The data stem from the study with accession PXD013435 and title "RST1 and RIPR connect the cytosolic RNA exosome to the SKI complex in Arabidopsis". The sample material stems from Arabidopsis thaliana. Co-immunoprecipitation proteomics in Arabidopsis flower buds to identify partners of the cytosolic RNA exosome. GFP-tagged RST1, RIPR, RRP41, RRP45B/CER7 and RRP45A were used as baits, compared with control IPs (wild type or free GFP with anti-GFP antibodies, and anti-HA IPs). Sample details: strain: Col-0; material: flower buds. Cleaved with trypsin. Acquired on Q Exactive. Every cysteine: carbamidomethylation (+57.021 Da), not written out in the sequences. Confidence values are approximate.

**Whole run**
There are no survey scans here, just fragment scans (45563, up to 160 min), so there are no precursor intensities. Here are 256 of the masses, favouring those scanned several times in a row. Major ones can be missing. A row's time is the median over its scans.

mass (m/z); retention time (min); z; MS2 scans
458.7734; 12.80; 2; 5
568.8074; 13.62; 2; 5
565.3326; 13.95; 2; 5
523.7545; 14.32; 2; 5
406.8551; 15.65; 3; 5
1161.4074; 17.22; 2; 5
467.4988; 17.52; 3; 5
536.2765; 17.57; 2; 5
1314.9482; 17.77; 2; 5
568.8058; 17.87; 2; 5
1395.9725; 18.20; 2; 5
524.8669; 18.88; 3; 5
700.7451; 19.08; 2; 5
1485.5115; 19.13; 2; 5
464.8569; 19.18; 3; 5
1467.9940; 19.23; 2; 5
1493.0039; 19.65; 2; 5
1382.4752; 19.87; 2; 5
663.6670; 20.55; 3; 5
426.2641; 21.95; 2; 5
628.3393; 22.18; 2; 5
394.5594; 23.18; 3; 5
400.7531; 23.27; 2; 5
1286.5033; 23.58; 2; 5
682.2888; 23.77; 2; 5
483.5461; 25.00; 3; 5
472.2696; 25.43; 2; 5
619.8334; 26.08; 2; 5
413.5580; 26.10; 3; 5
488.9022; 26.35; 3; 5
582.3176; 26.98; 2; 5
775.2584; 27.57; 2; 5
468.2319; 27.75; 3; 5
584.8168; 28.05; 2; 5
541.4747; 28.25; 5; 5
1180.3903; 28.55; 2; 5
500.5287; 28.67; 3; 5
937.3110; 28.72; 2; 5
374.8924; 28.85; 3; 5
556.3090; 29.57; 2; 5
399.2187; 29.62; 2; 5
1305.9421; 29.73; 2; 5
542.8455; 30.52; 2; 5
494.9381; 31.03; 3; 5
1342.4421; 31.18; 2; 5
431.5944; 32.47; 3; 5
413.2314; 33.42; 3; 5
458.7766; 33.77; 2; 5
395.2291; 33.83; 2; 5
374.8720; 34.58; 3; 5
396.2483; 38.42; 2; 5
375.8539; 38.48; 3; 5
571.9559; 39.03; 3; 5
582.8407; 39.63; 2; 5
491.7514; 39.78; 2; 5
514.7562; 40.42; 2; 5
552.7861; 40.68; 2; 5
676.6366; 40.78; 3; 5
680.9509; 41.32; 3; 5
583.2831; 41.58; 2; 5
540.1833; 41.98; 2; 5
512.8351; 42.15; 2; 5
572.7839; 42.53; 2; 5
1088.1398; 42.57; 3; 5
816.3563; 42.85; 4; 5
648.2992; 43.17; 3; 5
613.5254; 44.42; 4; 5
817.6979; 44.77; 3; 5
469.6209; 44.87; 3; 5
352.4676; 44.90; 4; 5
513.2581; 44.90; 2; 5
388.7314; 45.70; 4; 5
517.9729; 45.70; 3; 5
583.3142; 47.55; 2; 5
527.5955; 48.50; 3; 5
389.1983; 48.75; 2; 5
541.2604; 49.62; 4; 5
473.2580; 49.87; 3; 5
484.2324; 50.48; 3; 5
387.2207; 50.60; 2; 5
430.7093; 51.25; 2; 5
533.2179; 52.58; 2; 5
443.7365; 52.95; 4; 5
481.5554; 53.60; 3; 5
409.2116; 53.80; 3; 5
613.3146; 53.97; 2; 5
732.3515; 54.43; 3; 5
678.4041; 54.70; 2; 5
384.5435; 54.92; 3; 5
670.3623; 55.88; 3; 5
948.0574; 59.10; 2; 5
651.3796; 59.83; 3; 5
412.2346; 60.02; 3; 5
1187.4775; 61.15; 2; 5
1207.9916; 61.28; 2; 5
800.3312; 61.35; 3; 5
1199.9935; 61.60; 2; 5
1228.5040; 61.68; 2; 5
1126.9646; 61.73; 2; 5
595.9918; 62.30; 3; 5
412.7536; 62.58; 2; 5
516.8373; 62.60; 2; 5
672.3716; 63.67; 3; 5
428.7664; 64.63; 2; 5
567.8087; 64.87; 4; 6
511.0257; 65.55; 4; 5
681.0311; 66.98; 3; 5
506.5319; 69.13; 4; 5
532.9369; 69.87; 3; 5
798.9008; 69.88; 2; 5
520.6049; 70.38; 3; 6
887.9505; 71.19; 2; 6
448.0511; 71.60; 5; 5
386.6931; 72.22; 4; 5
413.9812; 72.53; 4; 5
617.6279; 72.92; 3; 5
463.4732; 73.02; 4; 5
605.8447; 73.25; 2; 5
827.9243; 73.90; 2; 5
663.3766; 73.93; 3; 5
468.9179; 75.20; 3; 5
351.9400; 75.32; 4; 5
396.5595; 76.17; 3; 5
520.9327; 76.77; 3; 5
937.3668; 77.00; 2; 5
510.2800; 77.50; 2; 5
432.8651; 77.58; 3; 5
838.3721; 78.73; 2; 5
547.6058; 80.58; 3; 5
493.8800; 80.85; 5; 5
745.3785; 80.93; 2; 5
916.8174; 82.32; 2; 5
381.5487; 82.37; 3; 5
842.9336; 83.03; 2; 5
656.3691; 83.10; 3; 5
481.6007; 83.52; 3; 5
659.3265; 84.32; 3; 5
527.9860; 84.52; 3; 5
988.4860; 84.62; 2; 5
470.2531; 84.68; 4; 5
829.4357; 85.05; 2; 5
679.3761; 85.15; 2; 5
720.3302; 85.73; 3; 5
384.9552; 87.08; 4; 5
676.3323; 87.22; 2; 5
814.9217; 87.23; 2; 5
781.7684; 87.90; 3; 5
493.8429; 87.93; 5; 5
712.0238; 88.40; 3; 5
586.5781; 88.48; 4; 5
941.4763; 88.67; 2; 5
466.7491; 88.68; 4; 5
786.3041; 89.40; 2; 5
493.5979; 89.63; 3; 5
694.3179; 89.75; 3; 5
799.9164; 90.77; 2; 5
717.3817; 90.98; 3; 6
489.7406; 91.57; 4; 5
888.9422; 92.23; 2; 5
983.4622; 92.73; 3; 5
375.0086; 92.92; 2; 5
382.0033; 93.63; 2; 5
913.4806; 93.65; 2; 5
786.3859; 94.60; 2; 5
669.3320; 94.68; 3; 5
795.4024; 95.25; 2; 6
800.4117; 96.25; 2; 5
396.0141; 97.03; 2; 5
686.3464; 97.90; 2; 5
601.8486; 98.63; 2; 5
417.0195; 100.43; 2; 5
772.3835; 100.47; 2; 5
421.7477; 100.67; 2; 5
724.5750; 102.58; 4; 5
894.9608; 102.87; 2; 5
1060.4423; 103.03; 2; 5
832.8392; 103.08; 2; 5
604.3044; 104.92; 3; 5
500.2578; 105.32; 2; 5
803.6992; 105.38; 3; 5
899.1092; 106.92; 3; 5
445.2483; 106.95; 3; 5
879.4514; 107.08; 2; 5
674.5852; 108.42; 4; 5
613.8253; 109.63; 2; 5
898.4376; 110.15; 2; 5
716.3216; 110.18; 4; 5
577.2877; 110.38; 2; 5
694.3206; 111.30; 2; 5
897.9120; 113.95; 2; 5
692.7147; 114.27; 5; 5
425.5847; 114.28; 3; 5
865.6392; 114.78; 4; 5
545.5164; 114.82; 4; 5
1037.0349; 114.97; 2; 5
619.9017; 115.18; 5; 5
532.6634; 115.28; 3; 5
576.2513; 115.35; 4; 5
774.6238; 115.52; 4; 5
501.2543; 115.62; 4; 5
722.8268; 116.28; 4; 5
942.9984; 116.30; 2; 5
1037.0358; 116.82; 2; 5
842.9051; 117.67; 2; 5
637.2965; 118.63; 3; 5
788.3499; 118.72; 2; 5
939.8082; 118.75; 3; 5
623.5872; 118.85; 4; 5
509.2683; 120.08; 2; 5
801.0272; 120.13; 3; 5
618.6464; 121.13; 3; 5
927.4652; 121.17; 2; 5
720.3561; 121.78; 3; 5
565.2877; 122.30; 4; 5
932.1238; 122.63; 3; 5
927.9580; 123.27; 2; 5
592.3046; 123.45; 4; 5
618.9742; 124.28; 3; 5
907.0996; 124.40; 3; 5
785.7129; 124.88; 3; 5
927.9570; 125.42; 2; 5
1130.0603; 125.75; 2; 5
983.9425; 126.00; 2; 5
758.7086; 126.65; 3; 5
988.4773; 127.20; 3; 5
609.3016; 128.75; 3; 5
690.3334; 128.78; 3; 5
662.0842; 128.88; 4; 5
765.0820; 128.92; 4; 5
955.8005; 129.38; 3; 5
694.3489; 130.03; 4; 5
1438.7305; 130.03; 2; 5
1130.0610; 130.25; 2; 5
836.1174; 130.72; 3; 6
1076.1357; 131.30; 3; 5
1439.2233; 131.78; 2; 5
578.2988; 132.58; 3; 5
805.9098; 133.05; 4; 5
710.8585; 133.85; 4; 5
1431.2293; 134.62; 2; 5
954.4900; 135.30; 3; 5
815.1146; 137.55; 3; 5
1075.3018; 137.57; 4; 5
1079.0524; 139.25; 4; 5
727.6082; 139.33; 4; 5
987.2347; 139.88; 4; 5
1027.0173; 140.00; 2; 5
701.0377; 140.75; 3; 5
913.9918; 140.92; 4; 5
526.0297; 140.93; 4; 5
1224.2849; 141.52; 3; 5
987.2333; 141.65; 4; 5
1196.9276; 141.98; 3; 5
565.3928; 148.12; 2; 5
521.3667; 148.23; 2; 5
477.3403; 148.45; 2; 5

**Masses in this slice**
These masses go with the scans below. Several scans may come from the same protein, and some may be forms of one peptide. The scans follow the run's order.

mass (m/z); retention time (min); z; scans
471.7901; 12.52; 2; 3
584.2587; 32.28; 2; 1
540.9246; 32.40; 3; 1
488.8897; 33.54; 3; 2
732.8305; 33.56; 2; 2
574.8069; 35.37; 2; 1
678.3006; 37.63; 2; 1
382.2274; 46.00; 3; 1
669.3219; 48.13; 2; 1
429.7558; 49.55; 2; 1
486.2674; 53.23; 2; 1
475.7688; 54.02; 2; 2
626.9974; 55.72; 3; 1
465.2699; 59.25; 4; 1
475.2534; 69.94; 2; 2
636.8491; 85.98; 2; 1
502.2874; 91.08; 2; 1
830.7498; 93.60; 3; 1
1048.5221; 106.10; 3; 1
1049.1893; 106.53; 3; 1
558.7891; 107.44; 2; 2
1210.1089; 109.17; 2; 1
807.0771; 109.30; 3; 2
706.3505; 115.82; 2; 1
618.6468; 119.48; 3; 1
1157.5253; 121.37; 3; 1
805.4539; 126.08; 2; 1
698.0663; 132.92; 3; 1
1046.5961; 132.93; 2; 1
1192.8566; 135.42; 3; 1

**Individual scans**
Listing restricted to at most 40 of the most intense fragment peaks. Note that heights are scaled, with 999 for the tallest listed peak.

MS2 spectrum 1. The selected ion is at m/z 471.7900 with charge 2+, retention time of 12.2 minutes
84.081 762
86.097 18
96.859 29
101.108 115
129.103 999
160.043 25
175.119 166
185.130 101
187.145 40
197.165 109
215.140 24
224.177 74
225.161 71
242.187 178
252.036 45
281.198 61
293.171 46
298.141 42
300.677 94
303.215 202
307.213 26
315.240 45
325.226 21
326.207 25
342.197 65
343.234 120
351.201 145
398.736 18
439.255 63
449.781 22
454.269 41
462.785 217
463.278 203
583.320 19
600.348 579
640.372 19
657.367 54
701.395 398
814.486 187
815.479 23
Putative peptide: KLTPAEKR, very high, 99%
Protein: Protein RDM16 (RDM16, Q9C7E7)
Peak annotations: 84.08: imm(K-NH3), 86.10: imm(L/I), 101.11: a(1), 175.12: y(1), 187.15: LT-CO internal, 215.14: LT internal, 224.18: b(2)-H2O, 225.16: b(2)-NH3, 242.19: b(2), 298.14: PAE internal, 300.68: y(5)^2+, 303.22: y(2), 315.24: a(3), 325.23: b(3)-H2O, 326.21: b(3)-NH3, 342.20: y(6)-H2O^2+, 343.23: b(3), 351.20: y(6)^2+, 398.74: y(7)-H2O^2+, 462.79: precursor-H2O^2+, 463.28: precursor-NH3^2+, 583.32: y(5)-NH3, 600.35: y(5), 640.37: b(6), 701.40: y(6), 814.49: y(7)

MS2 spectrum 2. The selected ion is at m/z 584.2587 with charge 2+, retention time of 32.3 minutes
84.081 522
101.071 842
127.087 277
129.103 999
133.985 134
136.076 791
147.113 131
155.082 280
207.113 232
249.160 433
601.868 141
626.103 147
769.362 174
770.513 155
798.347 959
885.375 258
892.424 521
Putative peptide: GPQSPSGYSCK, high, 90%
Protein: Germin-like protein subfamily 3 member 3 (GER3, P94072)
Peak annotations: 84.08: imm(K-NH3), 101.07: imm(Q), 127.09: a(2), 129.10: y(1)-H2O, 136.08: imm(Y), 147.11: y(1), 155.08: b(2), 798.35: y(7), 885.38: y(8)

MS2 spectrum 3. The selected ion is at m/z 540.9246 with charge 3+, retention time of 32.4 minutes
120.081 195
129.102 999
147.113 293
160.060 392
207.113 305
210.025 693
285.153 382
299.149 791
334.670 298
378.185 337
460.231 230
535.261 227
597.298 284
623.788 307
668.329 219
Putative peptide: RAMTHASFSQENNK, high, 90%
Protein: Protein NUCLEAR FUSION DEFECTIVE 2 (NFD2, Q9FYL8)
Peak annotations: 120.08: imm(F), 129.10: y(1)-H2O, 147.11: y(1), 299.15: b(5)^2+, 334.67: b(6)^2+, 378.19: b(7)^2+, 460.23: b(4), 597.30: b(5), 623.79: b(11)^2+, 668.33: b(6)

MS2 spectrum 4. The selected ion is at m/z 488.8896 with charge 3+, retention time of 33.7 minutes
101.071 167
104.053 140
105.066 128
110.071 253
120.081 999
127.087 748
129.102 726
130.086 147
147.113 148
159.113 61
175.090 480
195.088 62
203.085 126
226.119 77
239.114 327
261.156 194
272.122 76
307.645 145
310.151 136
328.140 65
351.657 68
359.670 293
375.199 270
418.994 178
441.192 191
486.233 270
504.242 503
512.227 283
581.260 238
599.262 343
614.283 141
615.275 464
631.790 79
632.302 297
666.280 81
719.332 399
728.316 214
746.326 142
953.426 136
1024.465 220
Against scan 3, this peptide measures about 156.11 Da lighter. Recurring here: scan 3's y(1). Shifted by that mass: scan 3's b(5) to 441.19 (b(4) here), b(6) to 512.23 (b(5) here).
Putative peptide: AMTHASFSQENNK, very high, 99%
Protein: Protein NUCLEAR FUSION DEFECTIVE 2 (NFD2, Q9FYL8)
Peak annotations: 101.07: imm(Q), 104.05: imm(M), 110.07: imm(H), 120.08: imm(F), 129.10: y(1)-H2O, 130.09: y(1)-NH3, 147.11: y(1), 175.09: a(2), 203.09: b(2), 239.11: TH internal, 261.16: y(2), 307.65: y(5)-H2O^2+, 310.15: THA internal, 351.66: y(6)-NH3^2+, 375.20: y(3), 441.19: b(4), 486.23: y(4)-H2O, 504.24: y(4), 512.23: b(5), 581.26: y(10)^2+, 599.26: b(6), 614.28: y(5)-H2O, 615.28: y(5)-NH3, 631.79: y(11)^2+, 632.30: y(5), 719.33: y(6), 728.32: b(7)-H2O, 746.33: b(7), 953.43: y(8), 1024.47: y(9)

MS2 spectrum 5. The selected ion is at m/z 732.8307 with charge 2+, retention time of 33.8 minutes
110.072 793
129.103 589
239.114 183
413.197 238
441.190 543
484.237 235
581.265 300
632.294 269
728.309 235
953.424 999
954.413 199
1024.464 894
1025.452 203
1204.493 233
Same neutral mass as scan 4, at another charge and at about the same time. The peaks in common include that scan's b(4), y(5), y(8), y(9) and y(10)^2+.
Putative peptide: AMTHASFSQENNK, high, 90%
Protein: Protein NUCLEAR FUSION DEFECTIVE 2 (NFD2, Q9FYL8)
Peak annotations: 110.07: imm(H), 129.10: y(1)-H2O, 239.11: TH internal, 441.19: b(4), 581.27: y(10)^2+, 632.29: y(5), 728.31: b(7)-H2O, 953.42: y(8), 1024.46: y(9), 1204.49: b(11)

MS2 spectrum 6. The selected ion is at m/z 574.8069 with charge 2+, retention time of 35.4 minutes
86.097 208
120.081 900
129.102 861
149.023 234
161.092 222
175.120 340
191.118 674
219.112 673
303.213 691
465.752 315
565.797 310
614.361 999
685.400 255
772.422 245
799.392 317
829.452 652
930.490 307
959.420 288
Putative peptide: FATGSAPVDKR, very high, 99%
Protein: Pre-rRNA-processing ESF1-like protein (At3g01160, Q9MAC6)
Peak annotations: 120.08: imm(F), 175.12: y(1), 191.12: a(2), 219.11: b(2), 303.21: y(2), 465.75: y(9)^2+, 565.80: precursor-H2O^2+, 614.36: y(5), 685.40: y(6), 772.42: y(7), 829.45: y(8), 930.49: y(9)

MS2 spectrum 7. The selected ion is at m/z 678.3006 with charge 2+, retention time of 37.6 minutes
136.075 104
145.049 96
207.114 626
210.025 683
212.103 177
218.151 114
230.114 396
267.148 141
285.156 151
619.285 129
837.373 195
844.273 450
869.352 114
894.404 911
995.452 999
Putative peptide: AGTMTGGTSGGMEAK, high, 90%
Protein: Structural maintenance of chromosomes protein 1 (SMC1, Q6Q1P4)
Peak annotations: 212.10: b(3)-H2O, 218.15: y(2), 230.11: b(3), 837.37: y(9), 894.40: y(10), 995.45: y(11)

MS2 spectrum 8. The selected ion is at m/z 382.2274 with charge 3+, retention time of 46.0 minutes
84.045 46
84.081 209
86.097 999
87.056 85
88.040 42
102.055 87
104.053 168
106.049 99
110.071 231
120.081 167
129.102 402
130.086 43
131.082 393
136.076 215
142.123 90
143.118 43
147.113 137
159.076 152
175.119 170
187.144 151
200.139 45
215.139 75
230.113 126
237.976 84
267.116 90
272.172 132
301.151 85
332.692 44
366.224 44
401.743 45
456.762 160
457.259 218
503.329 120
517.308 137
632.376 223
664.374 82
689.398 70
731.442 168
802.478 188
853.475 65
Putative peptide: LTQAVESLKR, very high, 99%
Protein: Structural maintenance of chromosomes protein 1 (SMC1, Q6Q1P4)
Peak annotations: 84.05: imm(E-H2O), 84.08: imm(K-NH3), 86.10: imm(L/I), 102.06: imm(E), 175.12: y(1), 187.14: a(2), 200.14: y(3)-NH3^2+, 215.14: b(2), 230.11: TQ internal, 301.15: TQA internal, 366.22: y(6)^2+, 401.74: y(7)^2+, 456.76: y(8)-H2O^2+, 457.26: y(8)-NH3^2+, 503.33: y(4), 632.38: y(5), 731.44: y(6), 802.48: y(7)

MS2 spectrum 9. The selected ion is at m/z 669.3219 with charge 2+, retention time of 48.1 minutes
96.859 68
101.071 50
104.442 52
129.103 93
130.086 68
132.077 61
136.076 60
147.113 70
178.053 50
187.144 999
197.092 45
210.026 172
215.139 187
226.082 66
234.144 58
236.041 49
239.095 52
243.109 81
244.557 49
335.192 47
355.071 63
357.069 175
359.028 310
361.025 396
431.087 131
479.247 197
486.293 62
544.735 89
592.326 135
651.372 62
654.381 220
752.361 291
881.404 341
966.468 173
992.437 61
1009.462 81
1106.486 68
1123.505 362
Putative peptide: TLNQECLGSTSK, very high, 99%
Protein: hypothetical protein (AT9943_LOCUS21198, A0A7G2FFJ2)
Peak annotations: 101.07: imm(Q), 129.10: y(1)-H2O, 130.09: y(1)-NH3, 147.11: y(1), 187.14: a(2), 215.14: b(2), 234.14: y(2), 243.11: NQ internal, 335.19: y(3), 479.25: y(5), 592.33: y(6), 752.36: y(7), 881.40: y(8), 992.44: y(9)-NH3, 1009.46: y(9), 1106.49: y(10)-NH3, 1123.51: y(10)

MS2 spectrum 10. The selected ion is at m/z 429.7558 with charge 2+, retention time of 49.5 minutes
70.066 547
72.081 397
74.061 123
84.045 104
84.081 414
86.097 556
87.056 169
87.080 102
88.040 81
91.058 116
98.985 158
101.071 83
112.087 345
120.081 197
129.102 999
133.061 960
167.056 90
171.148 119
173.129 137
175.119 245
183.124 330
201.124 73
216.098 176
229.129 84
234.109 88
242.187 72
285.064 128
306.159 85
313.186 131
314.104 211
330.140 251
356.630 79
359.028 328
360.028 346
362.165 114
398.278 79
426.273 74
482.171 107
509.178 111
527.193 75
Putative peptide: LKGVLGGTN, high, 95%
Protein: Germin-like protein subfamily 3 member 3 (GER3, P94072)
Peak annotations: 72.08: imm(V), 74.06: imm(T), 84.08: imm(K-NH3), 86.10: imm(L/I), 87.06: imm(N), 133.06: y(1), 216.10: y(2)-H2O, 234.11: y(2), 242.19: b(2), 330.14: y(4)-H2O, 398.28: b(4)

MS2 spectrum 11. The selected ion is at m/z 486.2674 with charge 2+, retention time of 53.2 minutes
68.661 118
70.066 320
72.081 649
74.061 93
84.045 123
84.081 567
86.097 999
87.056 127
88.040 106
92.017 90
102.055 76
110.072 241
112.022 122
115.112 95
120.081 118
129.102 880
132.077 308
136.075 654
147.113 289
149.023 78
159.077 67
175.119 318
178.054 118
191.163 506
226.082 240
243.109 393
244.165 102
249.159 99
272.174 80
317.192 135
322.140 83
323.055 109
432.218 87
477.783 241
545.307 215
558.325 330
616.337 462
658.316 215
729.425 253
Putative peptide: NQIALDAAR, very high, 99%
Protein: LysM domain receptor-like kinase 3 (LYK3, F4IB81)
Peak annotations: 84.05: imm(Q-NH3), 86.10: imm(L/I), 87.06: a(1), 88.04: imm(D), 175.12: y(1), 226.08: b(2)-NH3, 243.11: b(2), 317.19: y(3), 432.22: y(4), 545.31: y(5), 616.34: y(6), 729.43: y(7)

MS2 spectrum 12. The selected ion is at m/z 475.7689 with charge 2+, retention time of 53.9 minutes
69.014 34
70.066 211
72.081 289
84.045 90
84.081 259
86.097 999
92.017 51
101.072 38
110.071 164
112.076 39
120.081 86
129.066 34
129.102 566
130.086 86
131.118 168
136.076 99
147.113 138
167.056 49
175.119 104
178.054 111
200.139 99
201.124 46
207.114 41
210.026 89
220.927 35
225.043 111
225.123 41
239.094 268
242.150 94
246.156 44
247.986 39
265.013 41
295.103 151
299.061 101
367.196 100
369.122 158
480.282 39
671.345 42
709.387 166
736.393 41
Putative peptide: LQTQIGYK, high, 95%
Protein: Protein NUCLEAR FUSION DEFECTIVE 2 (NFD2, Q9FYL8)
Peak annotations: 84.05: imm(Q-NH3), 84.08: imm(K-NH3), 86.10: imm(L/I), 101.07: imm(Q), 129.10: y(1)-H2O, 130.09: y(1)-NH3, 136.08: imm(Y), 147.11: y(1), 225.12: b(2)-NH3, 242.15: b(2), 367.20: y(3), 480.28: y(4), 709.39: y(6)

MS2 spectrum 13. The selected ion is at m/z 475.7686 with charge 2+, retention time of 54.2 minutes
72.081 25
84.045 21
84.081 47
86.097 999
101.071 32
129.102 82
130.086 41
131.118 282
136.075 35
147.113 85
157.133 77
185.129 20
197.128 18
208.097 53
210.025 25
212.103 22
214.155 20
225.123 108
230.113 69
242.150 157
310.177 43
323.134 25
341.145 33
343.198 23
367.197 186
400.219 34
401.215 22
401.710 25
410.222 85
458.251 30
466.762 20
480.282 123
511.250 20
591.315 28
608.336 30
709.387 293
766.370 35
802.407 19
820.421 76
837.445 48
The same precursor as scan 12 and at about the same time. The peaks in common include scan 12's b(2), y(1), y(3), y(4) and y(6).
Putative peptide: LQTQIGYK, very high, 99%
Protein: Protein NUCLEAR FUSION DEFECTIVE 2 (NFD2, Q9FYL8)
Peak annotations: 84.05: imm(Q-NH3), 84.08: imm(K-NH3), 86.10: imm(L/I), 101.07: imm(Q), 129.10: y(1)-H2O, 130.09: y(1)-NH3, 136.08: imm(Y), 147.11: y(1), 212.10: QT-H2O internal, 214.16: a(2), 225.12: b(2)-NH3, 230.11: QT internal, 242.15: b(2), 310.18: y(2), 343.20: b(3), 367.20: y(3), 400.22: TQIG internal, 410.22: y(7)-H2O^2+, 466.76: precursor-H2O^2+, 480.28: y(4), 591.32: y(5)-NH3, 608.34: y(5), 709.39: y(6), 820.42: y(7)-NH3, 837.45: y(7)

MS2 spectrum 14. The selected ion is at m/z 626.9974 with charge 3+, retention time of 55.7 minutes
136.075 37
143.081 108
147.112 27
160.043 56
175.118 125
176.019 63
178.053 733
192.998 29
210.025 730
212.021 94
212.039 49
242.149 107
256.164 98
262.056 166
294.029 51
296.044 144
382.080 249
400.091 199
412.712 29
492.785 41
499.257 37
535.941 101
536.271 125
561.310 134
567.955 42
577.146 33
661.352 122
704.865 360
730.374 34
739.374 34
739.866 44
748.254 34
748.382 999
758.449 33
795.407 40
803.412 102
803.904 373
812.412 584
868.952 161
Putative peptide: AAIQSSAEHGIERAPVSR, high, 90%
Protein: Protein WALLS ARE THIN 1 (WAT1, Q94AP3)
Peak annotations: 143.08: b(2), 175.12: y(1), 242.15: IQ internal, 256.16: b(3), 492.79: y(9)^2+, 561.31: y(10)^2+, 661.35: y(12)^2+, 704.87: y(13)^2+, 739.37: y(14)-H2O^2+, 739.87: y(14)-NH3^2+, 748.38: y(14)^2+, 803.41: y(15)-H2O^2+, 803.90: y(15)-NH3^2+, 812.41: y(15)^2+, 868.95: y(16)^2+

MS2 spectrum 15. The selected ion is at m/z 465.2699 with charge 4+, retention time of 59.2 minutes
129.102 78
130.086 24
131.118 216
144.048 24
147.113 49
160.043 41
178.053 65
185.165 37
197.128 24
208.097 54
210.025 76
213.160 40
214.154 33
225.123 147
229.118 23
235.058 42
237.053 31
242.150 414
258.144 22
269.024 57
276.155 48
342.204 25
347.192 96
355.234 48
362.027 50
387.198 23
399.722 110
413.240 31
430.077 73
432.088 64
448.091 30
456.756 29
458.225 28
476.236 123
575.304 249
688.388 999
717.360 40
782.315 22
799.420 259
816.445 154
Putative peptide: KDAFQILKPQLEADLK isolated at M+1, moderate, 75%
Protein: Protein RDM16 (RDM16, Q9C7E7), if the peptide is right
Peak annotations: 129.10: y(1)-H2O, 130.09: y(1)-NH3, 147.11: y(1), 214.15: QI-CO internal, 229.12: DL internal, 242.15: QI internal, 355.23: QIL internal, 575.30: y(5), 688.39: y(6)

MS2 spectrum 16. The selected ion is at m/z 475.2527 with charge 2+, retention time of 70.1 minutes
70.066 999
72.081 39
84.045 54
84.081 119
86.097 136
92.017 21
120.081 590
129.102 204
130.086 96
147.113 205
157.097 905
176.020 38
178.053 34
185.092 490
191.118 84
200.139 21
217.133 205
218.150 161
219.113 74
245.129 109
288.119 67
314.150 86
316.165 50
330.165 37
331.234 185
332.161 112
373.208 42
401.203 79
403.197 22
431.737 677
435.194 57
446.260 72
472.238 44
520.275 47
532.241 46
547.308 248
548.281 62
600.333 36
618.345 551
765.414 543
Putative peptide: SPFATDLAK, very high, 99%
Protein: Protein NUCLEAR FUSION DEFECTIVE 2 (NFD2, Q9FYL8)
Peak annotations: 70.07: imm(P), 84.08: imm(K-NH3), 86.10: imm(L/I), 120.08: imm(F), 129.10: y(1)-H2O, 130.09: y(1)-NH3, 147.11: y(1), 157.10: a(2), 185.09: b(2), 191.12: FA-CO internal, 200.14: y(2)-H2O, 217.13: PF-CO internal, 218.15: y(2), 219.11: FA internal, 245.13: PF internal, 288.12: ATD internal, 314.15: b(3)-H2O, 316.17: PFA internal, 330.17: TDL internal, 331.23: y(3), 332.16: b(3), 401.20: ATDL internal, 403.20: b(4), 431.74: y(8)^2+, 446.26: y(4), 532.24: PFATD internal, 547.31: y(5), 600.33: y(6)-H2O, 618.35: y(6), 765.41: y(7)

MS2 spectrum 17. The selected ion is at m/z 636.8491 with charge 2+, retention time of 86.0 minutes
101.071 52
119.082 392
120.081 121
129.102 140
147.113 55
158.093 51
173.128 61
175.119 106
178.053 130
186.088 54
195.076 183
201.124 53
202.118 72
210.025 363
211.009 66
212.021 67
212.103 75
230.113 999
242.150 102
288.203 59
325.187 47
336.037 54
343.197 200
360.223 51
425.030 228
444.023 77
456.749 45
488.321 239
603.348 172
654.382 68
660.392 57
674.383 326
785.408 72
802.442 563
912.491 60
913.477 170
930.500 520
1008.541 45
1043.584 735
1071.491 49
Putative peptide: TQLQQADSLLR, very high, 99%
Protein: Arabinogalactan O-methyltransferase 1 (AGM1, Q9C7F9)
Peak annotations: 101.07: imm(Q), 158.09: y(1)-NH3, 173.13: SL-CO internal, 175.12: y(1), 201.12: SL internal, 202.12: a(2), 212.10: b(2)-H2O, 230.11: b(2), 242.15: QL internal, 288.20: y(2), 325.19: b(3)-H2O, 343.20: b(3), 456.75: y(8)-H2O^2+, 488.32: y(4), 603.35: y(5), 674.38: y(6), 785.41: y(7)-NH3, 802.44: y(7), 912.49: y(8)-H2O, 913.48: y(8)-NH3, 930.50: y(8), 1043.58: y(9)

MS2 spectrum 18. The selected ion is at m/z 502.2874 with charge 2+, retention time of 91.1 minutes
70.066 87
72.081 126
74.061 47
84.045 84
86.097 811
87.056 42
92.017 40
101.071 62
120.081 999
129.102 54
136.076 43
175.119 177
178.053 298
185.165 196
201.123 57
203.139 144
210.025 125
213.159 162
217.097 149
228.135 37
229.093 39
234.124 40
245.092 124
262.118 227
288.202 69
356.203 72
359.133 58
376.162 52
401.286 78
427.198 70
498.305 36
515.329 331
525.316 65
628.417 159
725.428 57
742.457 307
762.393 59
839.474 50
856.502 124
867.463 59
Putative peptide: FNNINLLR, very high, 99%
Protein: Protein NUCLEAR FUSION DEFECTIVE 2 (NFD2, Q9FYL8)
Peak annotations: 86.10: imm(L/I), 87.06: imm(N), 120.08: imm(F), 175.12: y(1), 228.14: NI internal, 229.09: NN internal, 234.12: a(2), 245.09: b(2)-NH3, 262.12: b(2), 288.20: y(2), 359.13: b(3)-NH3, 376.16: b(3), 401.29: y(3), 498.31: y(4)-NH3, 515.33: y(4), 628.42: y(5), 725.43: y(6)-NH3, 742.46: y(6), 839.47: y(7)-NH3, 856.50: y(7)

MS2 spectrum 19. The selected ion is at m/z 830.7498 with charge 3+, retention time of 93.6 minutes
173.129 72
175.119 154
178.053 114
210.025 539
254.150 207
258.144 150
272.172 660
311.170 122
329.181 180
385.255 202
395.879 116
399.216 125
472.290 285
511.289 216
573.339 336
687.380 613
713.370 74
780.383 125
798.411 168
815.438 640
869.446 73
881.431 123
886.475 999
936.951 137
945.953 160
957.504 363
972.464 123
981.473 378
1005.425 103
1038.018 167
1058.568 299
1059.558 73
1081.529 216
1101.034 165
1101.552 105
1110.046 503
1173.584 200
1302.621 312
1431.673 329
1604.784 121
Putative peptide: ASIGSLAETTKEEDTAAQNTSLPR, very high, 99%
Protein: Protein kinase domain-containing protein (At5g14720, A0A384KAM9)
Peak annotations: 175.12: y(1), 254.15: b(3)-H2O, 258.14: KE internal, 272.17: y(2), 311.17: b(4)-H2O, 329.18: b(4), 385.26: y(3), 399.22: y(7)-H2O^2+, 472.29: y(4), 511.29: b(6)-H2O, 573.34: y(5), 687.38: y(6), 780.38: y(14)^2+, 798.41: y(7)-NH3, 815.44: y(7), 869.45: y(8)-NH3, 881.43: y(16)^2+, 886.48: y(8), 936.95: y(17)-H2O^2+, 945.95: y(17)^2+, 957.50: y(9), 972.46: y(18)-H2O^2+, 981.47: y(18)^2+, 1038.02: y(19)^2+, 1058.57: y(10), 1059.56: b(11), 1081.53: y(20)^2+, 1101.03: b(22)-H2O^2+, 1110.05: b(22)^2+, 1173.58: y(11), 1302.62: y(12), 1431.67: y(13), 1604.78: b(16)

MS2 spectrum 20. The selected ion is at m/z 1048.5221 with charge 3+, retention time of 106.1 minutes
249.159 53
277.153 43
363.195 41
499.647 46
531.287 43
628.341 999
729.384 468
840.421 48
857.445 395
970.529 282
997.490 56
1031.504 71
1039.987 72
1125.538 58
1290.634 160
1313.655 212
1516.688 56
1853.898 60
Putative peptide: YLEQTSAKQPGSPETNVDDLLQTPPATSR, high, 90%
Protein: Protein kinase domain-containing protein (At5g14720, A0A384KAM9)
Peak annotations: 249.16: a(2), 277.15: b(2), 363.20: y(3), 531.29: y(5), 628.34: y(6), 729.38: y(7), 840.42: y(8)-NH3, 857.45: y(8), 970.53: y(9), 1031.50: b(9)-H2O, 1290.63: b(12), 1313.66: y(12), 1853.90: y(17)

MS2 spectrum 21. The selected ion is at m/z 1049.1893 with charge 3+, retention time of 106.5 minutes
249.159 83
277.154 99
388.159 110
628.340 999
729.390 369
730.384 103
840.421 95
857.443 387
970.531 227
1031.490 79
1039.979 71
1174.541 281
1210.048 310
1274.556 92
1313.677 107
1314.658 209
Putative peptide: YLEQTSAKQPGSPETNVDDLLQTPPATSR isolated at M+2, low, 50% / YLEQTSAKQPGSPETN[Deamidated]VDDLLQTPPATSR isolated at M+1, very low, 5%
Deamidation and a 13C precursor both add about 1 Da.
Protein: Protein kinase domain-containing protein (At5g14720, A0A384KAM9), if the peptide is right
Peak annotations (top candidate): 249.16: a(2), 277.15: b(2), 628.34: y(6), 729.39: y(7), 840.42: y(8)-NH3, 857.44: y(8), 970.53: y(9), 1313.68: y(12)

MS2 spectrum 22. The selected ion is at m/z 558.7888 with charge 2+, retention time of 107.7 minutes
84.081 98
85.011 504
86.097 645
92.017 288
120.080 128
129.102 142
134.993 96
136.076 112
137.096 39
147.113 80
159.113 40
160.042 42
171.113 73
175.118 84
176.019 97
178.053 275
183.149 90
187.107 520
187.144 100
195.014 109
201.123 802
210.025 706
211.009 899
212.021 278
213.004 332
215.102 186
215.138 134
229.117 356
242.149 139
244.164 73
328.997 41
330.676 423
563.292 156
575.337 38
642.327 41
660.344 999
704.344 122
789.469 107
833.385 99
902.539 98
Putative peptide: DILDPPGFSR, moderate, 70%
Protein: ER membrane protein complex subunit 4 (AT9943_LOCUS18832, A0A7G2F9S3), if the peptide is right
Peak annotations: 86.10: imm(L/I), 120.08: imm(F), 175.12: y(1), 201.12: a(2), 229.12: b(2), 330.68: y(6)^2+, 563.29: y(5), 660.34: y(6)

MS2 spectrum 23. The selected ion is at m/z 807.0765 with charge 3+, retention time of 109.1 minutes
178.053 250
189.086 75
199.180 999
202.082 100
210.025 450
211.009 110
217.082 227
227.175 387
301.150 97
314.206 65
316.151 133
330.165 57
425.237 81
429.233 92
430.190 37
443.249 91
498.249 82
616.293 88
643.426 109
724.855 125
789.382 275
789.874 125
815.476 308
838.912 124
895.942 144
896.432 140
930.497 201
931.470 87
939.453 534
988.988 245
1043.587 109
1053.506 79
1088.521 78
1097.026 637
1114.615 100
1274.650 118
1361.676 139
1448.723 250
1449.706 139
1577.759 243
Putative peptide: LISEVSNVESSCALDGDRLGLGK, very high, 99%
Protein: Protein NUCLEAR FUSION DEFECTIVE 2 (NFD2, Q9FYL8)
Peak annotations: 189.09: SE-CO internal, 199.18: a(2), 202.08: SN internal, 217.08: SE internal, 227.18: b(2), 301.15: VSN internal, 314.21: b(3), 316.15: SEV internal, 330.17: ISE internal, 425.24: b(4)-H2O, 429.23: ISEV internal, 430.19: EVSN internal, 443.25: b(4), 643.43: y(6), 724.86: y(14)^2+, 789.38: y(15)^2+, 815.48: y(8), 838.91: y(16)^2+, 895.94: y(17)^2+, 930.50: y(9), 939.45: y(18)^2+, 988.99: y(19)^2+, 1043.59: y(10), 1053.51: y(20)^2+, 1088.52: y(21)-NH3^2+, 1097.03: y(21)^2+, 1114.62: y(11), 1274.65: y(12), 1361.68: y(13), 1448.72: y(14), 1577.76: y(15)

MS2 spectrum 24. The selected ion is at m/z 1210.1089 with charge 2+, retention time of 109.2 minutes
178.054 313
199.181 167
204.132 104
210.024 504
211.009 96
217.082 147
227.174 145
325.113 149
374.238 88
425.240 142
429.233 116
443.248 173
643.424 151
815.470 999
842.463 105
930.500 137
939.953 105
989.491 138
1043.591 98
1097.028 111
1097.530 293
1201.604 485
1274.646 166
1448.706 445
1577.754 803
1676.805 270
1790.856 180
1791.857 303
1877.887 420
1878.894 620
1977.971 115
The same neutral mass as scan 23, at another charge and at about the same time. Recurring here: that scan's y(6), y(8), y(9), y(10), y(12), y(14), y(15) and y(21)^2+.
Putative peptide: LISEVSNVESSCALDGDRLGLGK, very high, 99%
Protein: Protein NUCLEAR FUSION DEFECTIVE 2 (NFD2, Q9FYL8)
Peak annotations: 199.18: a(2), 204.13: y(2), 217.08: SE internal, 227.17: b(2), 374.24: y(4), 425.24: b(4)-H2O, 429.23: ISEV internal, 443.25: b(4), 643.42: y(6), 815.47: y(8), 842.46: b(8), 930.50: y(9), 1043.59: y(10), 1097.03: y(21)^2+, 1201.60: precursor-NH3^2+, 1274.65: y(12), 1448.71: y(14), 1577.75: y(15), 1676.81: y(16), 1790.86: y(17), 1791.86: y(17) isotope, 1877.89: y(18), 1878.89: y(18) isotope

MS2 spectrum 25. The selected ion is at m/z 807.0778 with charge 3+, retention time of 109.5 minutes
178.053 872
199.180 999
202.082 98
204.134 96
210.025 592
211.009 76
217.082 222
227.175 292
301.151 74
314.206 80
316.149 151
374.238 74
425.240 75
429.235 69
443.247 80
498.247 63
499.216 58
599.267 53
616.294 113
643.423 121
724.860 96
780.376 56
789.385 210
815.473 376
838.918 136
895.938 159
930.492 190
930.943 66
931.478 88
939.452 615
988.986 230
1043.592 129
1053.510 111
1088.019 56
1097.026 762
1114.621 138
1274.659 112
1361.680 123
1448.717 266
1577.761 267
The same precursor as scan 23 and at about the same time. Recurring here: that scan's y(15), y(15)^2+, y(16)^2+, y(17)^2+, y(18)^2+, y(19)^2+, y(20)^2+ and y(21)^2+.
Putative peptide: LISEVSNVESSCALDGDRLGLGK, very high, 99%
Protein: Protein NUCLEAR FUSION DEFECTIVE 2 (NFD2, Q9FYL8)
Peak annotations: 199.18: a(2), 202.08: SN internal, 204.13: y(2), 217.08: SE internal, 227.18: b(2), 301.15: VSN internal, 314.21: b(3), 316.15: SEV internal, 374.24: y(4), 425.24: b(4)-H2O, 429.24: ISEV internal, 443.25: b(4), 643.42: y(6), 724.86: y(14)^2+, 780.38: y(15)-H2O^2+, 789.39: y(15)^2+, 815.47: y(8), 838.92: y(16)^2+, 895.94: y(17)^2+, 930.49: y(9), 930.94: y(18)-NH3^2+, 939.45: y(18)^2+, 988.99: y(19)^2+, 1043.59: y(10), 1053.51: y(20)^2+, 1088.02: y(21)-H2O^2+, 1097.03: y(21)^2+, 1114.62: y(11), 1274.66: y(12), 1361.68: y(13), 1448.72: y(14), 1577.76: y(15)

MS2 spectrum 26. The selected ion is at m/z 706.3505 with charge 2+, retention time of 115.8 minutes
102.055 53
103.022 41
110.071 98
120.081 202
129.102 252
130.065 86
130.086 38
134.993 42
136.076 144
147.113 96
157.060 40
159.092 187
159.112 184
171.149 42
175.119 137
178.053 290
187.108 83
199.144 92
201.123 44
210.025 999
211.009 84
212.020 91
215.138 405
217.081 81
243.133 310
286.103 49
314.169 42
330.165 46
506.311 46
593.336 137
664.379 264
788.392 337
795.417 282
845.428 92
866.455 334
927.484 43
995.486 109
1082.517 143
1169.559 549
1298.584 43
Putative peptide: IESSEAMASLFAR, very high, 99%
Protein: hypothetical protein (AT9943_LOCUS21198, A0A7G2FFJ2)
Peak annotations: 102.06: imm(E), 120.08: imm(F), 175.12: y(1), 201.12: SL internal, 215.14: a(2), 217.08: ES internal, 243.13: b(2), 330.17: b(3), 506.31: y(4), 593.34: y(5), 664.38: y(6), 795.42: y(7), 866.46: y(8), 995.49: y(9), 1082.52: y(10), 1169.56: y(11), 1298.58: y(12)

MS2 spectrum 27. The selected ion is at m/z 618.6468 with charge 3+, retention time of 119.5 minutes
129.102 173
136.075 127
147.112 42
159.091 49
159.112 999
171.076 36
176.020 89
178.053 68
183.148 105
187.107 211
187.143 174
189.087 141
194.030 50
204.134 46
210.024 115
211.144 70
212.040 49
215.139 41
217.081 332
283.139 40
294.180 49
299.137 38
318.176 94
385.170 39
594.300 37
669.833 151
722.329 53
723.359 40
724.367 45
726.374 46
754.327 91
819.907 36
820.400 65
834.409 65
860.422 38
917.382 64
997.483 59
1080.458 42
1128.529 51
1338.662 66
Putative peptide: SVSELPIMHQDWLNGK, very high, 99%
Peak annotations: 129.10: y(1)-H2O, 147.11: y(1), 159.09: imm(W), 159.11: a(2), 183.15: LP-CO internal, 187.11: b(2), 189.09: SE-CO internal, 204.13: y(2), 211.14: LP internal, 217.08: SE internal, 318.18: y(3), 385.17: b(4)-H2O, 669.83: y(11)^2+, 722.33: PIMHQD internal, 726.37: y(12)^2+, 834.41: y(14)^2+, 860.42: y(7), 997.48: y(8), 1128.53: y(9), 1338.66: y(11)

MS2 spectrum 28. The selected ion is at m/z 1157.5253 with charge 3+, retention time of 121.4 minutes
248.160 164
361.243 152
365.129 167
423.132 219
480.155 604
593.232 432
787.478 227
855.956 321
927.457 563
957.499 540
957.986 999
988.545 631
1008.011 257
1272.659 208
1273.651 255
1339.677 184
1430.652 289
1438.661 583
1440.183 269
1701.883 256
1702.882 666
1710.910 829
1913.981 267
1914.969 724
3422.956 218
Putative peptide: GCFDISEDEDNATTPDWKDANVNSGQQLLTK isolated at M+2, high, 90%
Protein: Protein kinase domain-containing protein (At5g14720, A0A384KAM9)
Peak annotations: 248.16: y(2), 361.24: y(3), 365.13: b(3), 423.13: CFD internal, 480.16: b(4), 593.23: b(5), 787.48: y(7), 957.50: y(17)^2+, 988.55: y(9), 1008.01: y(18)^2+, 1438.66: y(26)^2+, 1701.88: y(15), 1702.88: y(15) isotope, 1913.98: y(17), 1914.97: y(17) isotope

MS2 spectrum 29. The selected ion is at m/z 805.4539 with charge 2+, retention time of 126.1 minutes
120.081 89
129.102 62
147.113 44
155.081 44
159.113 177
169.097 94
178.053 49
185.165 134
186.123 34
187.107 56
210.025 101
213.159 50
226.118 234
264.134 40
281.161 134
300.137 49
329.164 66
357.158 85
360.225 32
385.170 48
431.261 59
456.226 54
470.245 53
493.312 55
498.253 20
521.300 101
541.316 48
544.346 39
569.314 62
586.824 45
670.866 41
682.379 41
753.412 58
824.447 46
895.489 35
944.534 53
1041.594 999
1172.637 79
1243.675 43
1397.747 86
Putative peptide: VIGPAMPSAELLAAAAK, very high, 99%
Protein: T8F5.5 protein (T8F5.5, O80799)
Peak annotations: 129.10: y(1)-H2O, 147.11: y(1), 155.08: GP internal, 169.10: PA internal, 185.17: a(2), 213.16: b(2), 226.12: GPA internal, 300.14: PAM internal, 357.16: GPAM internal, 360.23: y(4), 385.17: PSAE internal, 431.26: y(5), 498.25: PSAEL internal, 521.30: y(11)^2+, 541.32: a(6), 544.35: y(6), 569.31: b(6), 586.82: y(12)^2+, 670.87: y(14)^2+, 944.53: y(10), 1041.59: y(11), 1172.64: y(12), 1243.68: y(13), 1397.75: y(15)

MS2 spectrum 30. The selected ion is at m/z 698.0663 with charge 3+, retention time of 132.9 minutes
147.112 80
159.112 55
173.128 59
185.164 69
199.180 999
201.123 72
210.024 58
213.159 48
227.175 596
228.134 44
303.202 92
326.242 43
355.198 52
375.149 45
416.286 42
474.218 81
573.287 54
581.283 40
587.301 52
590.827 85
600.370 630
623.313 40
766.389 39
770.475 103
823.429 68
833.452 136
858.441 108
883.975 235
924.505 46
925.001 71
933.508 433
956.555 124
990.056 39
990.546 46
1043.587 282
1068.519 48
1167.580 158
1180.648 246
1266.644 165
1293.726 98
Putative peptide: IIVTSADVLHSWAVPSLGVK, very high, 99%
Protein: Cytochrome c oxidase subunit 2 (COX2, P93285)
Peak annotations: 147.11: y(1), 173.13: VT-CO internal, 185.16: IV-CO internal, 199.18: a(2), 201.12: VT internal, 213.16: IV internal, 227.18: b(2), 303.20: y(3), 326.24: b(3), 355.20: AVPS internal, 375.15: TSAD internal, 416.29: y(4), 590.83: y(11)^2+, 600.37: y(6), 770.48: y(8), 833.45: y(16)^2+, 883.98: y(17)^2+, 924.51: y(18)-H2O^2+, 925.00: y(18)-NH3^2+, 933.51: y(18)^2+, 956.56: y(9), 990.06: y(19)^2+, 1043.59: y(10), 1180.65: y(11), 1293.73: y(12)

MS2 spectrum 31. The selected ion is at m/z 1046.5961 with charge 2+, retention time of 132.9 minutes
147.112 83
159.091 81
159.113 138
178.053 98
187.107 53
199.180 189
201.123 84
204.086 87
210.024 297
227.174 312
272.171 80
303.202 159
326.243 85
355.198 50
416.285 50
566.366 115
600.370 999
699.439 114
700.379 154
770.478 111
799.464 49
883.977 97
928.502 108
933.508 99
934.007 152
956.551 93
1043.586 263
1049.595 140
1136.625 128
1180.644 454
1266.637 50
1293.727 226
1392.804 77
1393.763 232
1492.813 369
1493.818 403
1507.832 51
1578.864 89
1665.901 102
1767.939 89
The same neutral mass as scan 30, in a different charge state and at about the same time. The peaks in common include scan 30's y(6), y(8), y(9), y(10), y(11), y(12), y(17)^2+ and y(18)^2+.
Putative peptide: IIVTSADVLHSWAVPSLGVK, very high, 99%
Protein: Cytochrome c oxidase subunit 2 (COX2, P93285)
Peak annotations: 147.11: y(1), 159.09: imm(W), 199.18: a(2), 201.12: VT internal, 227.17: b(2), 303.20: y(3), 326.24: b(3), 355.20: AVPS internal, 416.29: y(4), 600.37: y(6), 699.44: y(7), 700.38: b(7), 770.48: y(8), 799.46: b(8), 883.98: y(17)^2+, 933.51: y(18)^2+, 934.01: y(18)^2+ isotope, 956.55: y(9), 1043.59: y(10), 1049.60: b(10), 1136.63: b(11), 1180.64: y(11), 1293.73: y(12), 1392.80: y(13), 1393.76: b(13), 1492.81: b(14), 1493.82: b(14) isotope, 1507.83: y(14), 1578.86: y(15), 1665.90: y(16)

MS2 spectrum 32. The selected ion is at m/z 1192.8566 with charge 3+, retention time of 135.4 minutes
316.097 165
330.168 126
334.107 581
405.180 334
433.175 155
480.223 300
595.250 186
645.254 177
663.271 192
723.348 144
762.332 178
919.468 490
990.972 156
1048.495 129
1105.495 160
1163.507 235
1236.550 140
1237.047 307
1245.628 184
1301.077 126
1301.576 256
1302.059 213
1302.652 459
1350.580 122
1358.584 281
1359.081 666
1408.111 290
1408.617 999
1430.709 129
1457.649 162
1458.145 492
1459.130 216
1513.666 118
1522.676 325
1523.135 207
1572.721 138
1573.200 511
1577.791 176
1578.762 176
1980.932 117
Putative peptide: MSDVTEVVDEFDDDSWEFQGPTQPVKDSMSR, very high, 99%
Protein: Synergin gamma C-terminal domain-containing protein (At1g54920, F4HYL8)
Peak annotations: 316.10: b(3)-H2O, 330.17: VTE internal, 334.11: b(3), 405.18: a(4), 433.18: b(4), 480.22: y(4), 595.25: y(5), 645.25: b(6)-H2O, 663.27: b(6), 723.35: y(6), 762.33: b(7), 919.47: y(8), 1105.50: y(19)^2+, 1236.55: y(21)^2+, 1237.05: y(21)^2+ isotope, 1245.63: y(11), 1301.08: y(22)^2+, 1301.58: y(22)^2+ isotope, 1302.65: y(12), 1358.58: y(23)^2+, 1359.08: y(23)^2+ isotope, 1408.11: y(24)^2+, 1430.71: y(13), 1457.65: y(25)^2+, 1458.15: y(25)^2+ isotope, 1513.67: y(26)-NH3^2+, 1572.72: y(27)^2+, 1577.79: y(14)

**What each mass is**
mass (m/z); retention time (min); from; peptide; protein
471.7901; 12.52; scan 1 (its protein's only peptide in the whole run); KLTPAEKR; RDM16 (rests on one peptide)
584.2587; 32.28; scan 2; GPQSPSGYSCK; GER3
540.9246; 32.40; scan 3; RAMTHASFSQENNK; NFD2
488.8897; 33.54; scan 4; AMTHASFSQENNK; NFD2
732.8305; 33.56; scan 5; AMTHASFSQENNK; NFD2
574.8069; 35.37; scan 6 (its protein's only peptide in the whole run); FATGSAPVDKR; Pre-rRNA-processing ESF1-like protein (Q9MAC6) (rests on one peptide)
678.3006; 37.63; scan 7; AGTMTGGTSGGMEAK; SMC1
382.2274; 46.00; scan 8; LTQAVESLKR; SMC1
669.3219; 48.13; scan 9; TLNQECLGSTSK; hypothetical protein (A0A7G2FFJ2)
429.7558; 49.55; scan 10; LKGVLGGTN; GER3
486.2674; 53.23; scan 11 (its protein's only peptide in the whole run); NQIALDAAR; LYK3 (rests on one peptide)
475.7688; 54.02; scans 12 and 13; LQTQIGYK; NFD2
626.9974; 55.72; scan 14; AAIQSSAEHGIERAPVSR; WAT1
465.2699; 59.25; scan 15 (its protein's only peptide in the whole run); KDAFQILKPQLEADLK isolated at M+1 (uncertain); RDM16, if the peptide is right (rests on one peptide)
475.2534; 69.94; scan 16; SPFATDLAK; NFD2
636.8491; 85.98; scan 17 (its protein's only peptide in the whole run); TQLQQADSLLR; AGM1 (rests on one peptide)
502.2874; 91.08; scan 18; FNNINLLR; NFD2
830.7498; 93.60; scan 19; ASIGSLAETTKEEDTAAQNTSLPR; Protein kinase domain-containing protein (A0A384KAM9)
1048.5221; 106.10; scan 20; YLEQTSAKQPGSPETNVDDLLQTPPATSR; Protein kinase domain-containing protein (A0A384KAM9)
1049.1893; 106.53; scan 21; YLEQTSAKQPGSPETNVDDLLQTPPATSR isolated at M+2 (uncertain); Protein kinase domain-containing protein (A0A384KAM9), if the peptide is right
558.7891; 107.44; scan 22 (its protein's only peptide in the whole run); DILDPPGFSR (uncertain); ER membrane protein complex subunit 4 (A0A7G2F9S3), if the peptide is right (rests on one peptide)
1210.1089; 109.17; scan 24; LISEVSNVESSCALDGDRLGLGK; NFD2
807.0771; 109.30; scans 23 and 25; LISEVSNVESSCALDGDRLGLGK; NFD2
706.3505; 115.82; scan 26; IESSEAMASLFAR; hypothetical protein (A0A7G2FFJ2)
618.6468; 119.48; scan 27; SVSELPIMHQDWLNGK; -
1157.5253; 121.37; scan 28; GCFDISEDEDNATTPDWKDANVNSGQQLLTK isolated at M+2; Protein kinase domain-containing protein (A0A384KAM9)
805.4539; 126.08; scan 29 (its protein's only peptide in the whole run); VIGPAMPSAELLAAAAK; T8F5.5 (rests on one peptide)
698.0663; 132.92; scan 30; IIVTSADVLHSWAVPSLGVK; COX2
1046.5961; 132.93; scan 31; IIVTSADVLHSWAVPSLGVK; COX2
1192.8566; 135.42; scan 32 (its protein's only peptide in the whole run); MSDVTEVVDEFDDDSWEFQGPTQPVKDSMSR; Synergin gamma C-terminal domain-containing protein (F4HYL8) (rests on one peptide)

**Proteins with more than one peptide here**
- Scans 2 and 10: 2 peptides of Germin-like protein subfamily 3 member 3 (GER3, P94072). These scans cover residues 32-42 and 203-211 of its 211 residues.
- Scans 3, 4, 5, 12, 13, 16, 18, 23, 24 and 25: 6 peptides of Protein NUCLEAR FUSION DEFECTIVE 2 (NFD2, Q9FYL8). These scans cover residues 42-80 and 113-135 of its 191 residues.
- Scans 7 and 8: 2 peptides of Structural maintenance of chromosomes protein 1 (SMC1, Q6Q1P4). These scans cover residues 506-515 and 653-667 of its 1218 residues.
- Scans 9 and 26: 2 peptides of hypothetical protein (AT9943_LOCUS21198, A0A7G2FFJ2). These scans cover residues 289-300 and 541-553 of its 967 residues.
- Scans 19, 20 and 28: 3 peptides of Protein kinase domain-containing protein (At5g14720, A0A384KAM9). These scans cover residues 416-470 and 602-630 of its 674 residues. Scan 21 may belong here too.